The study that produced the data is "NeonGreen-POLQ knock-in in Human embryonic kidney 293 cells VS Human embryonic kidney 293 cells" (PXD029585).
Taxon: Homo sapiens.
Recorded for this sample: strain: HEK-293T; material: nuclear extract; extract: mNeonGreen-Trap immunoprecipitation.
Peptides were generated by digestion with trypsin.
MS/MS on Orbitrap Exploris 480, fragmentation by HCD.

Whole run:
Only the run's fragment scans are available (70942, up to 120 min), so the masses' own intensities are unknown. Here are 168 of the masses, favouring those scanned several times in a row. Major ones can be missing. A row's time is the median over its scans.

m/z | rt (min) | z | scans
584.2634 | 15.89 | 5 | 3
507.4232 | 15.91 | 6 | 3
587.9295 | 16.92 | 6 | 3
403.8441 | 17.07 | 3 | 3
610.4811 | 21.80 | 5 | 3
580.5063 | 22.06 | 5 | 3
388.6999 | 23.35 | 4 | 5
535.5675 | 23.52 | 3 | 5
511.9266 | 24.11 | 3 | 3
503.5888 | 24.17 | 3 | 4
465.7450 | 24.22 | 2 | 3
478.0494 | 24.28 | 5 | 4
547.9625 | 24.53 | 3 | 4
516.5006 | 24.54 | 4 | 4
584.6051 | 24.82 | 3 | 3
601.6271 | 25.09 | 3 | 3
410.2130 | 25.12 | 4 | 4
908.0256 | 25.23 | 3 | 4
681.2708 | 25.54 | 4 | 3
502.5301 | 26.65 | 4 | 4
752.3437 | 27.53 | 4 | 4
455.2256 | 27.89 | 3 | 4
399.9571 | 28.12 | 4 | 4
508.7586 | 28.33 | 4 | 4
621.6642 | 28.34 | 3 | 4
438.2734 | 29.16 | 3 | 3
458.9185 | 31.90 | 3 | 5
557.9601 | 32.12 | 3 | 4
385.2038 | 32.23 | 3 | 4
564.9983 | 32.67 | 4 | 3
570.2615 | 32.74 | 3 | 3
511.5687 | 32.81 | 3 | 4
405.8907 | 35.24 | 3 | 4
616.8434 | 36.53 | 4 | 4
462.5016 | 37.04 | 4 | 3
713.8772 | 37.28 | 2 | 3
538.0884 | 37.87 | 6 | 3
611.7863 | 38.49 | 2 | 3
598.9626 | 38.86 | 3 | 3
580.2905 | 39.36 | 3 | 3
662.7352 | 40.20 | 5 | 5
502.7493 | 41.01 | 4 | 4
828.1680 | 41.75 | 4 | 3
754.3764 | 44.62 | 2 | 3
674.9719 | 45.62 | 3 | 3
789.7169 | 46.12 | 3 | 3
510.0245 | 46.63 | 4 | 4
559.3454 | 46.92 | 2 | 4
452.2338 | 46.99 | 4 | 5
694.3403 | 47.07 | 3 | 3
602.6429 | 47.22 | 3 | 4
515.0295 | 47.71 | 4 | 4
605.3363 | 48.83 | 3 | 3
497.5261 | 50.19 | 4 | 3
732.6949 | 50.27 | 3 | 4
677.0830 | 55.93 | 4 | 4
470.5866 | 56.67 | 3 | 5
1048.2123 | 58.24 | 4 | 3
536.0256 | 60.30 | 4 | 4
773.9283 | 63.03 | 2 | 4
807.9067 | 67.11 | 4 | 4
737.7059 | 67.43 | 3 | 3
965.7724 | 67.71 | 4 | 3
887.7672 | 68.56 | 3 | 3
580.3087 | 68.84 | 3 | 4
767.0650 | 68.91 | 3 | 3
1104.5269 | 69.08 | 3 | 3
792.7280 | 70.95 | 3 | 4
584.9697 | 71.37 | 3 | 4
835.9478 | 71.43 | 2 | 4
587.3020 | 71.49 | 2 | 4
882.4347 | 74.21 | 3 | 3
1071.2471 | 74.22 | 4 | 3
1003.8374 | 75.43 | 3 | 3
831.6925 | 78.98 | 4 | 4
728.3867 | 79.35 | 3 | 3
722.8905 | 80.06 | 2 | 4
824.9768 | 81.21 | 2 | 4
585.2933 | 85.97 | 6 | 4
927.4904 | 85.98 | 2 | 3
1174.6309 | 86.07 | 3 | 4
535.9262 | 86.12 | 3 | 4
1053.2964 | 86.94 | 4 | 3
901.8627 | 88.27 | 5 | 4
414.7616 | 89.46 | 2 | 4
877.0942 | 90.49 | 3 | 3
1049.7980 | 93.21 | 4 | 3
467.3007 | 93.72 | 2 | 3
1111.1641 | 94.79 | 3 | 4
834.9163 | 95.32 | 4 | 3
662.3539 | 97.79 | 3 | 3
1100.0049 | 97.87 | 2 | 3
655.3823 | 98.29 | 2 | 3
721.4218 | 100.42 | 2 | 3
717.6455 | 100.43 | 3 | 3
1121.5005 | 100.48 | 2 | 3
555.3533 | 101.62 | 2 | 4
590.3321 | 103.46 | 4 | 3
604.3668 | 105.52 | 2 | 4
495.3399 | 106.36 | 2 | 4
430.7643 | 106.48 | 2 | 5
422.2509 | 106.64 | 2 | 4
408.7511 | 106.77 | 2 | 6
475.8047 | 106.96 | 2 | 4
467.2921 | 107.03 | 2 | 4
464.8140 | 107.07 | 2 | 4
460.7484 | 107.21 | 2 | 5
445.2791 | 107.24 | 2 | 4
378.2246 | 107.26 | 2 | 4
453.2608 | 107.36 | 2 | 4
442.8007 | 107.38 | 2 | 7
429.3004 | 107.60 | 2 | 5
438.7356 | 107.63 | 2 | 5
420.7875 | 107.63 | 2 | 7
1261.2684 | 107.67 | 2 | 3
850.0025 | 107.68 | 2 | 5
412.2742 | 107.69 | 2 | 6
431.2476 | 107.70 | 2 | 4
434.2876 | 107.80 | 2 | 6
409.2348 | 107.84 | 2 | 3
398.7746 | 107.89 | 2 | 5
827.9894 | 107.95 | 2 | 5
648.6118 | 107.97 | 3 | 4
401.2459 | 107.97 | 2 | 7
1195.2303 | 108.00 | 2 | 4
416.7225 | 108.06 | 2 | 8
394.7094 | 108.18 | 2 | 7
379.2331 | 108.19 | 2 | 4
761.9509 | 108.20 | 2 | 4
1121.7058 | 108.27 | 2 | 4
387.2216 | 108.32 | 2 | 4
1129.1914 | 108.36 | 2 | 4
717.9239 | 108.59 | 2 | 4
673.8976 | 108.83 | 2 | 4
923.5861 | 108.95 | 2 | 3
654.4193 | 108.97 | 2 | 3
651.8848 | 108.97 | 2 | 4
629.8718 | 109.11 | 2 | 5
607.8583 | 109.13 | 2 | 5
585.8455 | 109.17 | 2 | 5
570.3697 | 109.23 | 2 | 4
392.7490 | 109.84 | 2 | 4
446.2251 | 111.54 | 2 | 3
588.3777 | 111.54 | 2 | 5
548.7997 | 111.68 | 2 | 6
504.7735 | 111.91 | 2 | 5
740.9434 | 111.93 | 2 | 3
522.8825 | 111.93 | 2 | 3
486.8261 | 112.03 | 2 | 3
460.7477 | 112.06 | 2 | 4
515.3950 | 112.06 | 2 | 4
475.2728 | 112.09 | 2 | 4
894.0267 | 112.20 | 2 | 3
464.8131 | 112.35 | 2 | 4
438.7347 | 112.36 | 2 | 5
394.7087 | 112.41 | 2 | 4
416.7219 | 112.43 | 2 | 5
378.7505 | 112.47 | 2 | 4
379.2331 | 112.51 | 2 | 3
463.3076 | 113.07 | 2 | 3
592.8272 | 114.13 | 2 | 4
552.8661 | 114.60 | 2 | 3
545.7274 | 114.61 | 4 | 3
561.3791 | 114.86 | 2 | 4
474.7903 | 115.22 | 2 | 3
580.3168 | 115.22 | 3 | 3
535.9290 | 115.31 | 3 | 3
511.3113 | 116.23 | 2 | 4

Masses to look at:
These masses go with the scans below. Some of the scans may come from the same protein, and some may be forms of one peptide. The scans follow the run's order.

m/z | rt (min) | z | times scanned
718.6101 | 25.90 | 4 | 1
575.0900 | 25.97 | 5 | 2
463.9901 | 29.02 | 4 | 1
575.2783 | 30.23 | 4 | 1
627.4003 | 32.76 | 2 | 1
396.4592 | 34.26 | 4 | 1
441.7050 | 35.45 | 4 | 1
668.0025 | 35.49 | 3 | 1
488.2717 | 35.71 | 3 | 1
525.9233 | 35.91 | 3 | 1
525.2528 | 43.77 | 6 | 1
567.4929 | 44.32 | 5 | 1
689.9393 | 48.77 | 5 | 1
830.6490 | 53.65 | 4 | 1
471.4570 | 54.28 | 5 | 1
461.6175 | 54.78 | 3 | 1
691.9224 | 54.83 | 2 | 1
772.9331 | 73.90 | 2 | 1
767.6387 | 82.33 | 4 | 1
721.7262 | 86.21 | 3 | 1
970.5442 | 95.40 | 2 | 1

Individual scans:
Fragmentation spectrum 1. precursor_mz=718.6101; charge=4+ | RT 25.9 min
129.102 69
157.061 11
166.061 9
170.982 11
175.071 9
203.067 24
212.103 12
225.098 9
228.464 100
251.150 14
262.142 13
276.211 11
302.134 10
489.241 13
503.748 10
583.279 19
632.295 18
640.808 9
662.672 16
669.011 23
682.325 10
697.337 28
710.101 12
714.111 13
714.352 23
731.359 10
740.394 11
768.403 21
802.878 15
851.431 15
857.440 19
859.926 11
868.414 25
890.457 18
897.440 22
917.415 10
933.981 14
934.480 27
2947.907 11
Best match: SDVSKDVHHSTSLPNLEKEGKPHSDK
Chance of being right: 99%
Source protein: CASP8-associated protein 2 (CASP8AP2, Q9UKL3)
What each peak is: 129.102 -> y1-18, 175.071 -> a2, 203.067 -> b2, 212.103 -> int PN, 225.098 -> int HS, 262.142 -> y2, 302.134 -> b3, 583.279 -> y5, 632.295 -> b6, 640.808 -> b12^2, 697.337 -> b13^2, 714.111 -> prec-18^4, 714.352 -> y19^3, 731.359 -> b7, 768.403 -> y7, 802.878 -> b15^2, 857.440 -> y23^3, 868.414 -> b8, 890.457 -> y16^2, 897.440 -> y8, 933.981 -> y17^2, 934.480 -> y17^2+i

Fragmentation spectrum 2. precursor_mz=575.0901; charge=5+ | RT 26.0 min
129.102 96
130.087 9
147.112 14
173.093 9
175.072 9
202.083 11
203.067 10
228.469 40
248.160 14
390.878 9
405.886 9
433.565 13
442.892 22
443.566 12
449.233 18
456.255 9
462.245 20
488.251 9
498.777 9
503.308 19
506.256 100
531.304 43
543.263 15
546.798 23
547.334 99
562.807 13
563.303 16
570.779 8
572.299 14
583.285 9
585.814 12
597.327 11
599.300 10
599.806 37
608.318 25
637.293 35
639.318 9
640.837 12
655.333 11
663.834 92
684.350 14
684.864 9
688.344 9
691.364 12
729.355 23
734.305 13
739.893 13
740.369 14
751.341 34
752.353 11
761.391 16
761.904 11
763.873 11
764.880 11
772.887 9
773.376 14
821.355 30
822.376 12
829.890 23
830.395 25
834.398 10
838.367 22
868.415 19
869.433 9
The same neutral mass as scan 1, at another charge and at about the same time. Shared peaks include scan 1's b2, b8 and y5.
Best match: SDVSKDVHHSTSLPNLEKEGKPHSDK
Chance of being right: 90%
Source protein: CASP8-associated protein 2 (CASP8AP2, Q9UKL3)
What each peak is: 129.102 -> y1-18, 130.087 -> y1-17, 147.112 -> y1, 175.072 -> a2, 203.067 -> b2, 449.233 -> y8^2, 583.285 -> y5, 688.344 -> b13-18^2, 691.364 -> y12^2, 739.893 -> y13^2, 868.415 -> b8

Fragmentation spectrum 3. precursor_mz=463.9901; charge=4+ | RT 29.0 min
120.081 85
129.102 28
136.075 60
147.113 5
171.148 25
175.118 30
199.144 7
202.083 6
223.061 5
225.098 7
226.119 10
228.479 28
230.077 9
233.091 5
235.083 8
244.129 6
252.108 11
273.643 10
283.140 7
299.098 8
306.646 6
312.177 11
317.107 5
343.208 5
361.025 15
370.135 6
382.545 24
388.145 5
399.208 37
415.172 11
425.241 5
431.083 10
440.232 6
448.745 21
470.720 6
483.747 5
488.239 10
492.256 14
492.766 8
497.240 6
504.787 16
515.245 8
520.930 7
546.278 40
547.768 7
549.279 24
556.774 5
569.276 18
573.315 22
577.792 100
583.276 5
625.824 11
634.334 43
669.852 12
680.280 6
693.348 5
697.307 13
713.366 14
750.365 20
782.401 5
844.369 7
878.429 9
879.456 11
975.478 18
Best match: VVDNSALGNSPYHRAPR
Chance of being right: 99%
Source protein: Large ribosomal subunit protein uL14m (MRPL14, Q6P1L8)
What each peak is: 136.075 -> Y immonium, 171.148 -> a2, 175.118 -> y1, 199.144 -> b2, 202.083 -> int NS, 230.077 -> int DN, 299.098 -> int DNS-18, 317.107 -> int DNS, 343.208 -> y3, 388.145 -> int DNSA, 440.232 -> y7-17^2, 448.745 -> y7^2, 483.747 -> y8-17^2, 492.256 -> y8^2, 515.245 -> b5, 549.279 -> y9^2, 569.276 -> y10-17^2, 577.792 -> y10^2, 625.824 -> y11-17^2, 634.334 -> y11^2, 669.852 -> y12^2, 713.366 -> y13^2, 782.401 -> y6-17, 879.456 -> y7-17
Probable second peptide in the scan: YNHPQGFFSHR, 3+, precursor 463.89. Ions: 312.177 -> y2, 399.208 -> y3, 415.172 -> b3, 546.278 -> y4, 693.348 -> y5, 697.307 -> b6, 750.365 -> y6, 844.369 -> b7, 878.429 -> y7, 975.478 -> y8

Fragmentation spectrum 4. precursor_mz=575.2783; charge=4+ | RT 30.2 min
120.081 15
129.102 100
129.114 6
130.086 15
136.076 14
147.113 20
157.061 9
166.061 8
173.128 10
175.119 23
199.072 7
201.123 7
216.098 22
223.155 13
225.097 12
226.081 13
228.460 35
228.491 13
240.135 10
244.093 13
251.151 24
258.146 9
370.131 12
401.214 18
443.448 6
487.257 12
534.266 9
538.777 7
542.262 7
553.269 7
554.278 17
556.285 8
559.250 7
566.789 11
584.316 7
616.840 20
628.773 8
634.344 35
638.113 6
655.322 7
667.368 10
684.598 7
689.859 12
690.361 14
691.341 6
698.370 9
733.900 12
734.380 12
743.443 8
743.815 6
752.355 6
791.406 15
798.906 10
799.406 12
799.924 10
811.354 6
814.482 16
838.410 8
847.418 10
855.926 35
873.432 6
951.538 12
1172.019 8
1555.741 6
Best match: NEGSSIEDAQTSQHATLKPER
Chance of being right: 99%
Source protein: CASP8-associated protein 2 (CASP8AP2, Q9UKL3)
What each peak is: 129.114 -> R immonium, 175.119 -> y1, 216.098 -> a2, 226.081 -> b2-18, 244.093 -> b2, 370.131 -> b4-18, 401.214 -> y3, 634.344 -> y11^2, 689.859 -> y12-17^2, 690.361 -> y12-17^2+i, 698.370 -> y12^2, 733.900 -> y13^2, 743.443 -> y6, 791.406 -> y14^2, 814.482 -> y7, 847.418 -> y15-17^2, 855.926 -> y15^2, 951.538 -> y8

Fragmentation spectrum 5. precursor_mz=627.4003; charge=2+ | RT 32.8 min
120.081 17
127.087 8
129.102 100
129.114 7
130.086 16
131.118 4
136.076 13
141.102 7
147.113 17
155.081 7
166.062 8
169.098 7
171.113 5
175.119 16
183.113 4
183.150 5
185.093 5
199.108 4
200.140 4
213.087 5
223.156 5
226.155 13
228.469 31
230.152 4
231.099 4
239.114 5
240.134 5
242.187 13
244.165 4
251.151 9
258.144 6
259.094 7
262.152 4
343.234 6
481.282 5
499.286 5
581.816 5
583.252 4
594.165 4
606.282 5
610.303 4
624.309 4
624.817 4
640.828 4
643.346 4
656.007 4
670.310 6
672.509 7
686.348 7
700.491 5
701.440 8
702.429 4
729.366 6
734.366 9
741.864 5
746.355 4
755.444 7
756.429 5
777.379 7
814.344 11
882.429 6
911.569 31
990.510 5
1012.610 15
Best match: IKTPIPTSLRK
Chance of being right: 90%
Source protein: Large ribosomal subunit protein uL14m (MRPL14, Q6P1L8)
What each peak is: 129.102 -> y1-18, 129.114 -> R immonium, 130.086 -> y1-17, 147.113 -> y1, 242.187 -> b2, 343.234 -> b3, 911.569 -> y8, 1012.610 -> y9

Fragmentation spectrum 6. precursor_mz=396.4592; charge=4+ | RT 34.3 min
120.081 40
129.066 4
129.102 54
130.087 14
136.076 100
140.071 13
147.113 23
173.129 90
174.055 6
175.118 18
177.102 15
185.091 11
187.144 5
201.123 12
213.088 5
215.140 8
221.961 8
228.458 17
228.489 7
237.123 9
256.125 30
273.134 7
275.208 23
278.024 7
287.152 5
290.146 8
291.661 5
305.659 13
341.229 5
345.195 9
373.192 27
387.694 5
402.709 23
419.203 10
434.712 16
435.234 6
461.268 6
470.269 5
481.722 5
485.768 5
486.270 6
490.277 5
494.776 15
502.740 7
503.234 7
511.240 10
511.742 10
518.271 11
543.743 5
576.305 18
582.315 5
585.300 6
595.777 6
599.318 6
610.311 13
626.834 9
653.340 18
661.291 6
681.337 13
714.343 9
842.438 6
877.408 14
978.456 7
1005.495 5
Best match: SLETYERLEADKK isolated at M+1
Chance of being right: 99%
Source protein: Vacuolar protein sorting-associated protein 72 homolog (VPS72, Q15906)
What each peak is: 129.102 -> y1-18, 130.087 -> y1-17, 136.076 -> Y immonium, 147.113 -> y1, 173.129 -> a2, 201.123 -> b2, 275.208 -> y2, 287.152 -> y5-17^2, 461.268 -> y4, 485.768 -> y8-18^2, 486.270 -> y8-17^2, 494.776 -> y8^2, 576.305 -> y9^2, 626.834 -> y10^2

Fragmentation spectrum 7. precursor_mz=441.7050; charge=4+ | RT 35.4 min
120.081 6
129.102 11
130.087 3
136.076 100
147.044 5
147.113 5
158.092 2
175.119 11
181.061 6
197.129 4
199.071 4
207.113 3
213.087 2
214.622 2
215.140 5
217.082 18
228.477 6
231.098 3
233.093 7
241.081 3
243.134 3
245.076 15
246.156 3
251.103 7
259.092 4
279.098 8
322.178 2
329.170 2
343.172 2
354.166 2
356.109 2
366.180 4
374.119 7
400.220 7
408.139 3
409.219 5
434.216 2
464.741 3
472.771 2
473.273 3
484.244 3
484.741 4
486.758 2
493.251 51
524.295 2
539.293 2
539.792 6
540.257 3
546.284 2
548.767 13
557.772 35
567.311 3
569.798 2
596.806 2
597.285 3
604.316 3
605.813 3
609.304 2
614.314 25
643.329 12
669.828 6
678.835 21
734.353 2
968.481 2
Best match: YDEELEGERPHSFR
Chance of being right: 99%
Source protein: U4/U6.U5 tri-snRNP-associated protein 1 (SART1, O43290)
What each peak is: 120.081 -> F immonium, 136.076 -> Y immonium, 158.092 -> y1-17, 175.119 -> y1, 215.140 -> int EL-28, 217.082 -> int DE-28, 231.098 -> int EE-28, 241.081 -> int EE-18, 243.134 -> int EL, 245.076 -> int DE, 251.103 -> a2, 259.092 -> int EE, 279.098 -> b2, 329.170 -> y8^3, 343.172 -> int GER, 356.109 -> int DEE-18, 374.119 -> int DEE, 400.220 -> y6^2, 408.139 -> b3, 409.219 -> y3, 464.741 -> y7^2, 484.244 -> y8-18^2, 484.741 -> y8-17^2, 493.251 -> y8^2, 548.767 -> y9-18^2, 557.772 -> y9^2, 614.314 -> y10^2, 643.329 -> y5, 669.828 -> y11-18^2, 678.835 -> y11^2, 734.353 -> y12-18^2

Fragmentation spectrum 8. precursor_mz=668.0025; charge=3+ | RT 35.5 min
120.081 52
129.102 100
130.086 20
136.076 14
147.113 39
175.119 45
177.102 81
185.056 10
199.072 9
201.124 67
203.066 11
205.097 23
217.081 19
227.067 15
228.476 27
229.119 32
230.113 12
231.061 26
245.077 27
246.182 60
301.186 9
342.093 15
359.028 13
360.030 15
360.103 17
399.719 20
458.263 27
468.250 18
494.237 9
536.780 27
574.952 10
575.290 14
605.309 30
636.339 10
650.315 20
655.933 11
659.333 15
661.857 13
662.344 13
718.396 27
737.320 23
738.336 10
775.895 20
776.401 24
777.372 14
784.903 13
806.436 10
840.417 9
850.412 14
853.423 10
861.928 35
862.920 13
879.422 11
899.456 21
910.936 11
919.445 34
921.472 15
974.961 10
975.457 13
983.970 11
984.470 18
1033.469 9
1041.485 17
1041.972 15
Best match: GFTQDFKEKDGYKPDVK
Chance of being right: 90%
Source protein: U4/U6.U5 tri-snRNP-associated protein 1 (SART1, O43290)
What each peak is: 120.081 -> F immonium, 129.102 -> y1-18, 130.086 -> y1-17, 136.076 -> Y immonium, 147.113 -> y1, 177.102 -> a2, 205.097 -> b2, 246.182 -> y2, 458.263 -> y4, 775.895 -> y13-18^2, 776.401 -> y13-18^2+i, 784.903 -> y13^2, 806.436 -> y7, 840.417 -> y14-17^2, 899.456 -> y15^2, 919.445 -> b16-18^2, 921.472 -> y8

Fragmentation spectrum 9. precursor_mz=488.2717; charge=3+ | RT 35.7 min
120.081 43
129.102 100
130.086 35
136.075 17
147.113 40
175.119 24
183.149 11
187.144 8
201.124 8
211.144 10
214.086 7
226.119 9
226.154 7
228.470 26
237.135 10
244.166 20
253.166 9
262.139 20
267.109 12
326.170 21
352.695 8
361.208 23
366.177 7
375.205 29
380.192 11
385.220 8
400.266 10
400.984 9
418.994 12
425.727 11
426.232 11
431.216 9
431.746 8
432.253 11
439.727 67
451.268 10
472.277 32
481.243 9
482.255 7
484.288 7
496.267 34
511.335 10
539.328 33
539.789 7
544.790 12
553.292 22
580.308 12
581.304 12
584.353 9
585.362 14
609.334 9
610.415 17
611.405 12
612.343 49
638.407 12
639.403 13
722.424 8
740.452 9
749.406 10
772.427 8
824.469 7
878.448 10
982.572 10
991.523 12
Best match: IRDVQHELPLDK
Chance of being right: 99%
Source protein: Complex I intermediate-associated protein 30, mitochondrial (NDUFAF1, Q9Y375)
What each peak is: 129.102 -> y1-18, 130.086 -> y1-17, 147.113 -> y1, 253.166 -> b2-17, 262.139 -> y2, 326.170 -> int PLD, 375.205 -> b6^2, 380.192 -> int HEL, 385.220 -> b3, 426.232 -> y7^2, 431.216 -> b7-17^2, 439.727 -> b7^2, 472.277 -> y4, 484.288 -> b4, 496.267 -> b8^2, 539.789 -> y9^2, 544.790 -> b9^2, 584.353 -> a5, 585.362 -> y5, 612.343 -> b5, 749.406 -> b6, 878.448 -> b7, 991.523 -> b8

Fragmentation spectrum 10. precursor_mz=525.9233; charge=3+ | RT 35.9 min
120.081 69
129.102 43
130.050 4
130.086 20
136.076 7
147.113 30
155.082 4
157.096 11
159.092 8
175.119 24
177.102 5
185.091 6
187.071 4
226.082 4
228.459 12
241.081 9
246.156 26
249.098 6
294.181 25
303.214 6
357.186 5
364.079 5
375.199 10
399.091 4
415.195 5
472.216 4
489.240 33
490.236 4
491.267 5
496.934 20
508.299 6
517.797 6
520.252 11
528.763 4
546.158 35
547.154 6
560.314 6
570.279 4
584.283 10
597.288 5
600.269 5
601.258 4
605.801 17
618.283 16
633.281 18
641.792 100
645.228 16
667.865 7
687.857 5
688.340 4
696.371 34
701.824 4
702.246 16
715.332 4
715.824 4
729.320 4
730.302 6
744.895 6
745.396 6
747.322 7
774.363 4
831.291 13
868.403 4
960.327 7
Best match: REEYRGFTQDFK
Chance of being right: 90%
Source protein: U4/U6.U5 tri-snRNP-associated protein 1 (SART1, O43290)
What each peak is: 120.081 -> F immonium, 129.102 -> y1-18, 130.086 -> y1-17, 136.076 -> Y immonium, 147.113 -> y1, 294.181 -> y2, 415.195 -> b3, 520.252 -> b8^2, 584.283 -> b9^2, 633.281 -> b10-17^2, 641.792 -> b10^2, 701.824 -> y11-17^2, 715.332 -> b11^2, 774.363 -> b6-17

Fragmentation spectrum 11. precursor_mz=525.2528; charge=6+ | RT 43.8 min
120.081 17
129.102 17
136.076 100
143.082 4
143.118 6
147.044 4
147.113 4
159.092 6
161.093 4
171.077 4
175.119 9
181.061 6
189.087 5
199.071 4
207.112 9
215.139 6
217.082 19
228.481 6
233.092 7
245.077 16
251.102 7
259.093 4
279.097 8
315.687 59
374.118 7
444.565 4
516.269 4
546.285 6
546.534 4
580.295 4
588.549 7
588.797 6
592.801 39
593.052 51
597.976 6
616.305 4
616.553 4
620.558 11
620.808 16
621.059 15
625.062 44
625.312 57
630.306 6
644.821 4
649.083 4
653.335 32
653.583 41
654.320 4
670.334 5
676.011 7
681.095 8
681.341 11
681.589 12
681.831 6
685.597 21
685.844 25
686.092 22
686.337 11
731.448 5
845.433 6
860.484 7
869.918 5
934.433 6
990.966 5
Best match: YDEELEGERPHSFRLEQGGTADGLRER
Chance of being right: 90%
Source protein: U4/U6.U5 tri-snRNP-associated protein 1 (SART1, O43290)
What each peak is: 120.081 -> F immonium, 136.076 -> Y immonium, 175.119 -> y1, 251.102 -> a2, 279.097 -> b2, 315.687 -> y5^2, 374.118 -> int DEE, 516.269 -> y10^2, 580.295 -> y11^2, 597.976 -> y16^3, 644.821 -> y12^2, 676.011 -> y18^3

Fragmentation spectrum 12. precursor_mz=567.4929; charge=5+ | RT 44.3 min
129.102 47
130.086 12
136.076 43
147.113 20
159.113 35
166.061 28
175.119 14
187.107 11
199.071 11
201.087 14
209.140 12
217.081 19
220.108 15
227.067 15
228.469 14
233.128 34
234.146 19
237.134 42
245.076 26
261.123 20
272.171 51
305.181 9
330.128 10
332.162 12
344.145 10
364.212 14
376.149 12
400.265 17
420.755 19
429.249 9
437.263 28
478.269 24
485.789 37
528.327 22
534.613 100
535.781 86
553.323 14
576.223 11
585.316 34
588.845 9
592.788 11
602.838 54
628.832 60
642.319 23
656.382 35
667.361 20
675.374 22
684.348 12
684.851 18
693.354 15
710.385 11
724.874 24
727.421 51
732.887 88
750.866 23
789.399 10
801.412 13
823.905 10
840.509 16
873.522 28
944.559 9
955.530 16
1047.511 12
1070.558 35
Best match: KKKPDYLPYAEDESVDDLAQQKPR
Chance of being right: 99%
Source protein: U4/U6.U5 tri-snRNP-associated protein 1 (SART1, O43290)
What each peak is: 129.102 -> b2^2, 136.076 -> Y immonium, 159.113 -> int SV-28, 175.119 -> y1, 187.107 -> int SV, 199.071 -> int ES-18, 201.087 -> int AE, 217.081 -> int ES, 227.067 -> int ED-18, 233.128 -> int PY-28, 245.076 -> int ED, 261.123 -> int PY, 272.171 -> y2, 330.128 -> int VDD, 332.162 -> int PYA, 344.145 -> int DDL, 364.212 -> y6^2, 376.149 -> int PDY, 400.265 -> y3, 420.755 -> y7^2, 437.263 -> b7^2, 478.269 -> y8^2, 485.789 -> b8^2, 528.327 -> y4, 535.781 -> y9^2, 585.316 -> y10^2, 602.838 -> b10^2, 628.832 -> y11^2, 656.382 -> y5, 667.361 -> b11^2, 684.348 -> y12-18^2, 684.851 -> y12-18^2+i, 693.354 -> y12^2, 724.874 -> b12^2, 727.421 -> y6, 750.866 -> y13^2, 789.399 -> b13^2, 823.905 -> b14-18^2, 840.509 -> y7, 873.522 -> b7, 955.530 -> y8, 1070.558 -> y9

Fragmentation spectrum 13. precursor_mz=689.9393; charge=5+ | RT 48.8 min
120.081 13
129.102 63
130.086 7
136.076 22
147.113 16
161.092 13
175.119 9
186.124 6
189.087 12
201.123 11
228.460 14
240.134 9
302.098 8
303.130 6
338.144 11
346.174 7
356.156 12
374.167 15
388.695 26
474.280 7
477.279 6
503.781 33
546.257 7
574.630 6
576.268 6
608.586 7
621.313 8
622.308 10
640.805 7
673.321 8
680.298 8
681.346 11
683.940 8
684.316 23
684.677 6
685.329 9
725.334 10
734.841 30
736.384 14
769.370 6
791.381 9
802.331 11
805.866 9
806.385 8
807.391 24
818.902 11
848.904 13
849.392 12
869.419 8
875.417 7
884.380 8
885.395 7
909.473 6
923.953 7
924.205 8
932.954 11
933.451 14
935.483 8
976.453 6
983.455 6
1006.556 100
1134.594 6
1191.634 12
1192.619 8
Best match: KTEGDLQGDHQKEVALDITSSEEKPDVSFDK
Chance of being right: 90%
Source protein: Complex I intermediate-associated protein 30, mitochondrial (NDUFAF1, Q9Y375)
What each peak is: 120.081 -> F immonium, 129.102 -> y1-18, 130.086 -> y1-17, 147.113 -> y1, 302.098 -> int EGD, 546.257 -> int PDVSF, 622.308 -> b17^3, 640.805 -> y11^2, 684.316 -> y12^2, 725.334 -> b13-17^2, 734.841 -> y13^2, 791.381 -> y14^2, 807.391 -> y7, 818.902 -> b15^2, 848.904 -> y15^2, 923.953 -> b17-18^2, 932.954 -> b17^2, 933.451 -> b17^2+i, 935.483 -> y8
Probable second peptide in the scan: STGGAPTFNVTVTK, 2+, precursor 690.36. Ions: 189.087 -> b2, 303.130 -> b4, 374.167 -> b5, 1006.556 -> y9, 1191.634 -> y12

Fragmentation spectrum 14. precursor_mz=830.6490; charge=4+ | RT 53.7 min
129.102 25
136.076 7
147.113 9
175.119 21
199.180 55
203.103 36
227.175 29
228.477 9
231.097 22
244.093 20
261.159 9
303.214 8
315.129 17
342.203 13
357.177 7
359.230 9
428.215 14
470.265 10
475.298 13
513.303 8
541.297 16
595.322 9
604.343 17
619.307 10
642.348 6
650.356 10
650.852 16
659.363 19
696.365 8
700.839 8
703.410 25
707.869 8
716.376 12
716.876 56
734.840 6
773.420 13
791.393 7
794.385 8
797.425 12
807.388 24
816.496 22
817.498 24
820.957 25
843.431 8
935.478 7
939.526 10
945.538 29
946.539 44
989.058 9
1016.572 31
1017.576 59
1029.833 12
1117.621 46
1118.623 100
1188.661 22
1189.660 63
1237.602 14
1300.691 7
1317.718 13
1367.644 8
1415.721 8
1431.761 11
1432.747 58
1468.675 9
Best match: TEGDLQGDHQKEVALDITSSEEKPDVSFDK isolated at M+2
Chance of being right: 60%
Source protein: Complex I intermediate-associated protein 30, mitochondrial (NDUFAF1, Q9Y375), if the peptide is right
What each peak is: 129.102 -> y1-18, 147.113 -> y1, 203.103 -> a2, 231.097 -> b2, 734.840 -> y13^2, 791.393 -> y14^2, 807.388 -> y7, 935.478 -> y8, 1029.833 -> y28^3, 1367.644 -> y12, 1468.675 -> y13

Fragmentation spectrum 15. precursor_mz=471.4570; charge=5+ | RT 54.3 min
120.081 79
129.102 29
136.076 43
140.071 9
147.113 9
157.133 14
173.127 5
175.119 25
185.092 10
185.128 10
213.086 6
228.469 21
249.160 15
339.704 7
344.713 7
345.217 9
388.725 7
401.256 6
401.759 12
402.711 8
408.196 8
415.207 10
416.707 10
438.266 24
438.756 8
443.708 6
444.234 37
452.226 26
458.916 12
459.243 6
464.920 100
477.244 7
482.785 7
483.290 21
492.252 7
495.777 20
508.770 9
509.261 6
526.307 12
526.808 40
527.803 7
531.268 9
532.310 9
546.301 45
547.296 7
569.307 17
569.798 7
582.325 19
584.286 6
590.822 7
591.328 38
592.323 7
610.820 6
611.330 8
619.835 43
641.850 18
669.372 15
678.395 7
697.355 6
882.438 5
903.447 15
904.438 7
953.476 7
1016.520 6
Best match: KGTHFNFAIVFTDVKRPGYR
Chance of being right: 99%
Source protein: Histone deacetylase complex subunit SAP18 (SAP18, O00422)
What each peak is: 120.081 -> F immonium, 136.076 -> Y immonium, 157.133 -> int AI-28, 175.119 -> y1, 185.128 -> int AI, 388.725 -> y6^2, 408.196 -> b7-17^2, 416.707 -> b7^2, 438.266 -> y7^2, 443.708 -> b8-17^2, 452.226 -> b8^2, 492.252 -> y4, 495.777 -> y8^2, 508.770 -> b9^2, 546.301 -> y9^2, 569.307 -> b15^3, 611.330 -> y10-17^2, 619.835 -> y10^2, 669.372 -> y11^2, 903.447 -> b8, 1016.520 -> b9

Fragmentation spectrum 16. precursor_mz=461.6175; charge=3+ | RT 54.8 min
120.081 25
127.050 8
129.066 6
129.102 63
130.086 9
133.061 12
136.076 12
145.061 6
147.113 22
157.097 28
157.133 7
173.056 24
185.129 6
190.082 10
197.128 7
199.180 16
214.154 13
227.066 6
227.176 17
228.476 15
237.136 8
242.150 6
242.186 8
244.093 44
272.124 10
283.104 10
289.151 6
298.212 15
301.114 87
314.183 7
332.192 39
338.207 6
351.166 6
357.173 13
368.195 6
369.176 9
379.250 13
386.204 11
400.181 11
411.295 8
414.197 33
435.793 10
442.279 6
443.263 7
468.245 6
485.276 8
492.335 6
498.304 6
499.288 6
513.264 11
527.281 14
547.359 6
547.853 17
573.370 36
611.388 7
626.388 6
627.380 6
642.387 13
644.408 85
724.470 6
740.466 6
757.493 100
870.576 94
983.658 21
Best match: VGDQILLAIKGQK
Chance of being right: 99%
Source protein: Large ribosomal subunit protein uL14m (MRPL14, Q6P1L8)
What each peak is: 129.102 -> a2, 130.086 -> y1-17, 145.061 -> int GD-28, 147.113 -> y1, 157.097 -> b2, 157.133 -> int LA-28, 173.056 -> int GD, 185.129 -> int LA, 199.180 -> int IL-28, 214.154 -> int QI-28, 227.176 -> int IL, 242.150 -> int QI, 242.186 -> int IK, 244.093 -> int DQ, 272.124 -> b3, 298.212 -> int LLA, 301.114 -> int GDQ, 314.183 -> y3-18, 332.192 -> y3, 379.250 -> y7^2, 400.181 -> b4, 411.295 -> int ILLA, 414.197 -> int GDQI, 435.793 -> y8^2, 442.279 -> y4-18, 443.263 -> y4-17, 492.335 -> y9^2, 513.264 -> b5, 547.853 -> y10-17^2, 573.370 -> y5, 627.380 -> y6-17, 642.387 -> y12^2, 644.408 -> y6, 740.466 -> y7-17, 757.493 -> y7, 870.576 -> y8, 983.658 -> y9

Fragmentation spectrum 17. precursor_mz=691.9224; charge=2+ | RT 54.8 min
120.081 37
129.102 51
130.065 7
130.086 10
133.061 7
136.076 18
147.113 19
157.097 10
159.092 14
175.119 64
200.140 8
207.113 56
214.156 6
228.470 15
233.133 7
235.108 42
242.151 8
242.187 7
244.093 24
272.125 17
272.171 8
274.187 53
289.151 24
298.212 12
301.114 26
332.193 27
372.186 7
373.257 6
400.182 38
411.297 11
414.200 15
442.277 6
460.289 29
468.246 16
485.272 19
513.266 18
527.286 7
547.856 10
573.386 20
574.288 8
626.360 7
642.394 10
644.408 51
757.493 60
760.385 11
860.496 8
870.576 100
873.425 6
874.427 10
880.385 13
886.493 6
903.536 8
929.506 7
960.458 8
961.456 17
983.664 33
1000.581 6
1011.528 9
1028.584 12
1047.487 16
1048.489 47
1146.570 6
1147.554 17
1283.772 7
The same neutral mass as scan 16, in a different charge state and at about the same time. Recurring here: that scan's b5, y1, y3, y6, y7, y8, y9 and y12^2.
Best match: VGDQILLAIKGQK
Chance of being right: 99%
Source protein: Large ribosomal subunit protein uL14m (MRPL14, Q6P1L8)
What each peak is: 129.102 -> a2, 130.086 -> y1-17, 147.113 -> y1, 157.097 -> b2, 272.125 -> b3, 298.212 -> int LLA, 301.114 -> int GDQ, 332.193 -> y3, 372.186 -> a4, 400.182 -> b4, 411.297 -> int ILLA, 414.200 -> int GDQI, 442.277 -> y4-18, 460.289 -> y4, 485.272 -> a5, 513.266 -> b5, 547.856 -> y10-17^2, 642.394 -> y12^2, 644.408 -> y6, 757.493 -> y7, 870.576 -> y8, 983.664 -> y9, 1283.772 -> y12

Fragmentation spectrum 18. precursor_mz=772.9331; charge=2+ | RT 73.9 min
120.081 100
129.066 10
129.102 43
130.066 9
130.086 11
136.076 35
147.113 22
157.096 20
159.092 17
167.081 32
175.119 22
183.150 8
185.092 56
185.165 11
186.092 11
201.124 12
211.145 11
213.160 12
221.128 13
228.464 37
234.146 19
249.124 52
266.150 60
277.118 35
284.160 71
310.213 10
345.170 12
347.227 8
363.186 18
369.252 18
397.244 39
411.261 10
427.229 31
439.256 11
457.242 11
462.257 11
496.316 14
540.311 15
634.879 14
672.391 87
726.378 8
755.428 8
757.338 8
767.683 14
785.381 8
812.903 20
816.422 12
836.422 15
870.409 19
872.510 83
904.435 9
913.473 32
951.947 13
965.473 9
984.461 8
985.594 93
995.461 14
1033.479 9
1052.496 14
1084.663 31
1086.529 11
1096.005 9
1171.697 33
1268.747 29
Best match: FEPSVIVTPLVESK
Chance of being right: 99%
Source protein: CASP8-associated protein 2 (CASP8AP2, Q9UKL3)
What each peak is: 120.081 -> F immonium, 129.102 -> y1-18, 130.086 -> y1-17, 147.113 -> y1, 157.096 -> int PS-28, 167.081 -> int PS-18, 183.150 -> int PL-28, 185.092 -> int PS, 185.165 -> int VI-28, 201.124 -> int VT, 211.145 -> int PL, 213.160 -> int VI, 234.146 -> y2, 249.124 -> a2, 266.150 -> int PSV-18, 277.118 -> b2, 284.160 -> int PSV, 310.213 -> int PLV, 363.186 -> y3, 397.244 -> int PSVI, 411.261 -> int IVTP, 439.256 -> int PLVE, 462.257 -> y4, 496.316 -> int PSVIV, 634.879 -> y12^2, 672.391 -> y6, 755.428 -> y7-18, 872.510 -> y8, 985.594 -> y9, 1084.663 -> y10, 1171.697 -> y11, 1268.747 -> y12

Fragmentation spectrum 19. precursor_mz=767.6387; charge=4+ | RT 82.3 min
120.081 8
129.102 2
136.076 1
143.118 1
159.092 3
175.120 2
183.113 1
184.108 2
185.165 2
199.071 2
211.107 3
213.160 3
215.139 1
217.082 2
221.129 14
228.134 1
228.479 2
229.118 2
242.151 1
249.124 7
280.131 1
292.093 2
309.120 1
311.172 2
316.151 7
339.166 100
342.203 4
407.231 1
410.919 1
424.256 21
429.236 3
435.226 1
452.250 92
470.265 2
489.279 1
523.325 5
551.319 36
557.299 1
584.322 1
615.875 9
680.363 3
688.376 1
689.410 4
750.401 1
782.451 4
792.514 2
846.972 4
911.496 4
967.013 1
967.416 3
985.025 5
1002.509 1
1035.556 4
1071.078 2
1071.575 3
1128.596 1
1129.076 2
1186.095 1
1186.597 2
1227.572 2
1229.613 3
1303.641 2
Best match: TFITFSDDATFEEWFPQGRPPKVPVR
Chance of being right: 99%
Source protein: Vacuolar protein sorting-associated protein 72 homolog (VPS72, Q15906)
What each peak is: 120.081 -> F immonium, 159.092 -> W immonium, 175.120 -> y1, 221.129 -> a2, 249.124 -> b2, 410.919 -> y11^3, 615.875 -> y11^2, 689.410 -> y12^2, 782.451 -> y13^2, 792.514 -> y7, 846.972 -> y14^2, 911.496 -> y15^2, 985.025 -> y16^2, 1035.556 -> y17^2, 1071.078 -> y18^2, 1071.575 -> y18^2+i, 1128.596 -> y19^2, 1186.095 -> y20^2, 1186.597 -> y20^2+i, 1229.613 -> y21^2

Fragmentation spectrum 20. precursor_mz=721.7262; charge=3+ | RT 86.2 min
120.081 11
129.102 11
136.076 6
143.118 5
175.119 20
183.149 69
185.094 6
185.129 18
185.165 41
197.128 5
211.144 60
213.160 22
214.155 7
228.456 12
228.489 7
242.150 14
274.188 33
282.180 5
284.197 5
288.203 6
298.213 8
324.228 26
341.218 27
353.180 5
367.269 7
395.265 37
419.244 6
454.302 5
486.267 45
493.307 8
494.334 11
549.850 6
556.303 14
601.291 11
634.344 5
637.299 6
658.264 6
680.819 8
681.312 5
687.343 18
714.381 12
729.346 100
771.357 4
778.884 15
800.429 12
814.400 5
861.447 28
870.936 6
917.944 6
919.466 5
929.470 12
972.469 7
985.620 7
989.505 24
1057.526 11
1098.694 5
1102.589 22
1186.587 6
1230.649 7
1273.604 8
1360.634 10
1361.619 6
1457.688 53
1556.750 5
Best match: IVPIIAVPSSEQEIMHMLR
Chance of being right: 99%
Source protein: CASP8-associated protein 2 (CASP8AP2, Q9UKL3)
What each peak is: 175.119 -> y1, 185.165 -> a2, 213.160 -> b2, 284.197 -> int IAV, 288.203 -> y2, 298.213 -> int IIA, 324.228 -> int PII, 395.265 -> int PIIA, 419.244 -> y3, 494.334 -> int PIIAV, 556.303 -> y4, 637.299 -> y10^2, 658.264 -> int PSSEQE, 680.819 -> y11^2, 687.343 -> y5, 729.346 -> y12^2, 778.884 -> y13^2, 800.429 -> y6, 814.400 -> y14^2, 870.936 -> y15^2, 929.470 -> y7, 1057.526 -> y8, 1273.604 -> y10, 1360.634 -> y11, 1457.688 -> y12, 1556.750 -> y13

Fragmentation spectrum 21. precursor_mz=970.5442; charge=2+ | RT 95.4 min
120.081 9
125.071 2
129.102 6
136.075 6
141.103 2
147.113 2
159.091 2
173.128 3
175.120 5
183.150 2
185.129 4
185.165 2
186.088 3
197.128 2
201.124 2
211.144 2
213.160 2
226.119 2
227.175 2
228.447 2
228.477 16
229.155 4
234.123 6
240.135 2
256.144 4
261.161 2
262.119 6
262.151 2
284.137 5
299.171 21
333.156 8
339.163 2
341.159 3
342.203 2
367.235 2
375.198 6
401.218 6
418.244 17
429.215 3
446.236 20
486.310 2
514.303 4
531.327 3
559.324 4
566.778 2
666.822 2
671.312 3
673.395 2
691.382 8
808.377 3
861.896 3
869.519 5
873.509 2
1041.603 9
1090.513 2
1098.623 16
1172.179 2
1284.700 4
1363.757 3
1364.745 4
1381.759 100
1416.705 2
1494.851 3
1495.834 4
Best match: LANFIPWGPASIQVALSR
Chance of being right: 99%
Source protein: Tubulin gamma-1 chain (TUBG1, P23258) (or a close relative)
What each peak is: 120.081 -> F immonium, 159.091 -> W immonium, 173.128 -> int SI-28, 175.120 -> y1, 183.150 -> int IP-28, 185.129 -> b2, 186.088 -> int AN, 201.124 -> int SI, 211.144 -> int IP, 226.119 -> int GPA, 234.123 -> int NF-28, 256.144 -> int PW-28, 261.161 -> int FI, 262.119 -> int NF, 262.151 -> y2, 284.137 -> int PW, 299.171 -> b3, 333.156 -> int ANF, 341.159 -> int PWG, 418.244 -> a4, 429.215 -> b4-17, 446.236 -> b4, 531.327 -> a5, 559.324 -> b5, 673.395 -> y6, 691.382 -> y13^2, 873.509 -> y8, 1041.603 -> y10, 1098.623 -> y11, 1284.700 -> y12, 1363.757 -> y13-18, 1364.745 -> y13-17, 1381.759 -> y13, 1494.851 -> y14

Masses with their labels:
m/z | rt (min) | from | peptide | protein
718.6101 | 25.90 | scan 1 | SDVSKDVHHSTSLPNLEKEGKPHSDK | CASP8AP2
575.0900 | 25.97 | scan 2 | SDVSKDVHHSTSLPNLEKEGKPHSDK | CASP8AP2
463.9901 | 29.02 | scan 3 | VVDNSALGNSPYHRAPR | MRPL14
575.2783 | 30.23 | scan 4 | NEGSSIEDAQTSQHATLKPER | CASP8AP2
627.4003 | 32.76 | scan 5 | IKTPIPTSLRK | MRPL14
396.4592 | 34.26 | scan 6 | SLETYERLEADKK isolated at M+1 | VPS72
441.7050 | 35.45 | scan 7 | YDEELEGERPHSFR | SART1
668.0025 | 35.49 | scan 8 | GFTQDFKEKDGYKPDVK | SART1
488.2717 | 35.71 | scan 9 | IRDVQHELPLDK | NDUFAF1
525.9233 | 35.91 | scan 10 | REEYRGFTQDFK | SART1
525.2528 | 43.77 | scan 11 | YDEELEGERPHSFRLEQGGTADGLRER | SART1
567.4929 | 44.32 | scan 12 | KKKPDYLPYAEDESVDDLAQQKPR | SART1
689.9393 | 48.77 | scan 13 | KTEGDLQGDHQKEVALDITSSEEKPDVSFDK | NDUFAF1
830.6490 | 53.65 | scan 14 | TEGDLQGDHQKEVALDITSSEEKPDVSFDK isolated at M+2 (uncertain) | NDUFAF1, if the peptide is right
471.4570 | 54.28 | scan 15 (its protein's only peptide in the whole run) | KGTHFNFAIVFTDVKRPGYR | SAP18 (rests on one peptide)
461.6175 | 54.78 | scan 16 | VGDQILLAIKGQK | MRPL14
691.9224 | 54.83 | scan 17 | VGDQILLAIKGQK | MRPL14
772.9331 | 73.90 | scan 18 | FEPSVIVTPLVESK | CASP8AP2
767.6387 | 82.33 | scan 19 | TFITFSDDATFEEWFPQGRPPKVPVR | VPS72
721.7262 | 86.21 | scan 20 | IVPIIAVPSSEQEIMHMLR | CASP8AP2
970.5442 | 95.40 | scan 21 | LANFIPWGPASIQVALSR | TUBG1 (or a close relative)

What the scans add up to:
- Scans 1, 2, 4, 18 and 20: 4 peptides of CASP8-associated protein 2 (CASP8AP2, Q9UKL3). These scans cover residues 183-208, 786-799, 1025-1043 and 1267-1287 of its 1982 residues.
- Scans 3, 5, 16 and 17: 3 peptides of Large ribosomal subunit protein uL14m (MRPL14, Q6P1L8). These scans cover residues 40-56, 69-81 and 119-129 of its 145 residues.
- Scans 6 and 19: 2 peptides of Vacuolar protein sorting-associated protein 72 homolog (VPS72, Q15906). These scans cover residues 186-198 and 264-289 of its 364 residues.
- Scans 7, 8, 10, 11 and 12: 5 peptides of U4/U6.U5 tri-snRNP-associated protein 1 (SART1, O43290). These scans cover residues 308-331, 337-363 and 688-709 of its 800 residues.
- Scans 9 and 13: 2 peptides of Complex I intermediate-associated protein 30, mitochondrial (NDUFAF1, Q9Y375). These scans cover residues 54-84 and 267-278 of its 327 residues. Scan 14 may belong here too.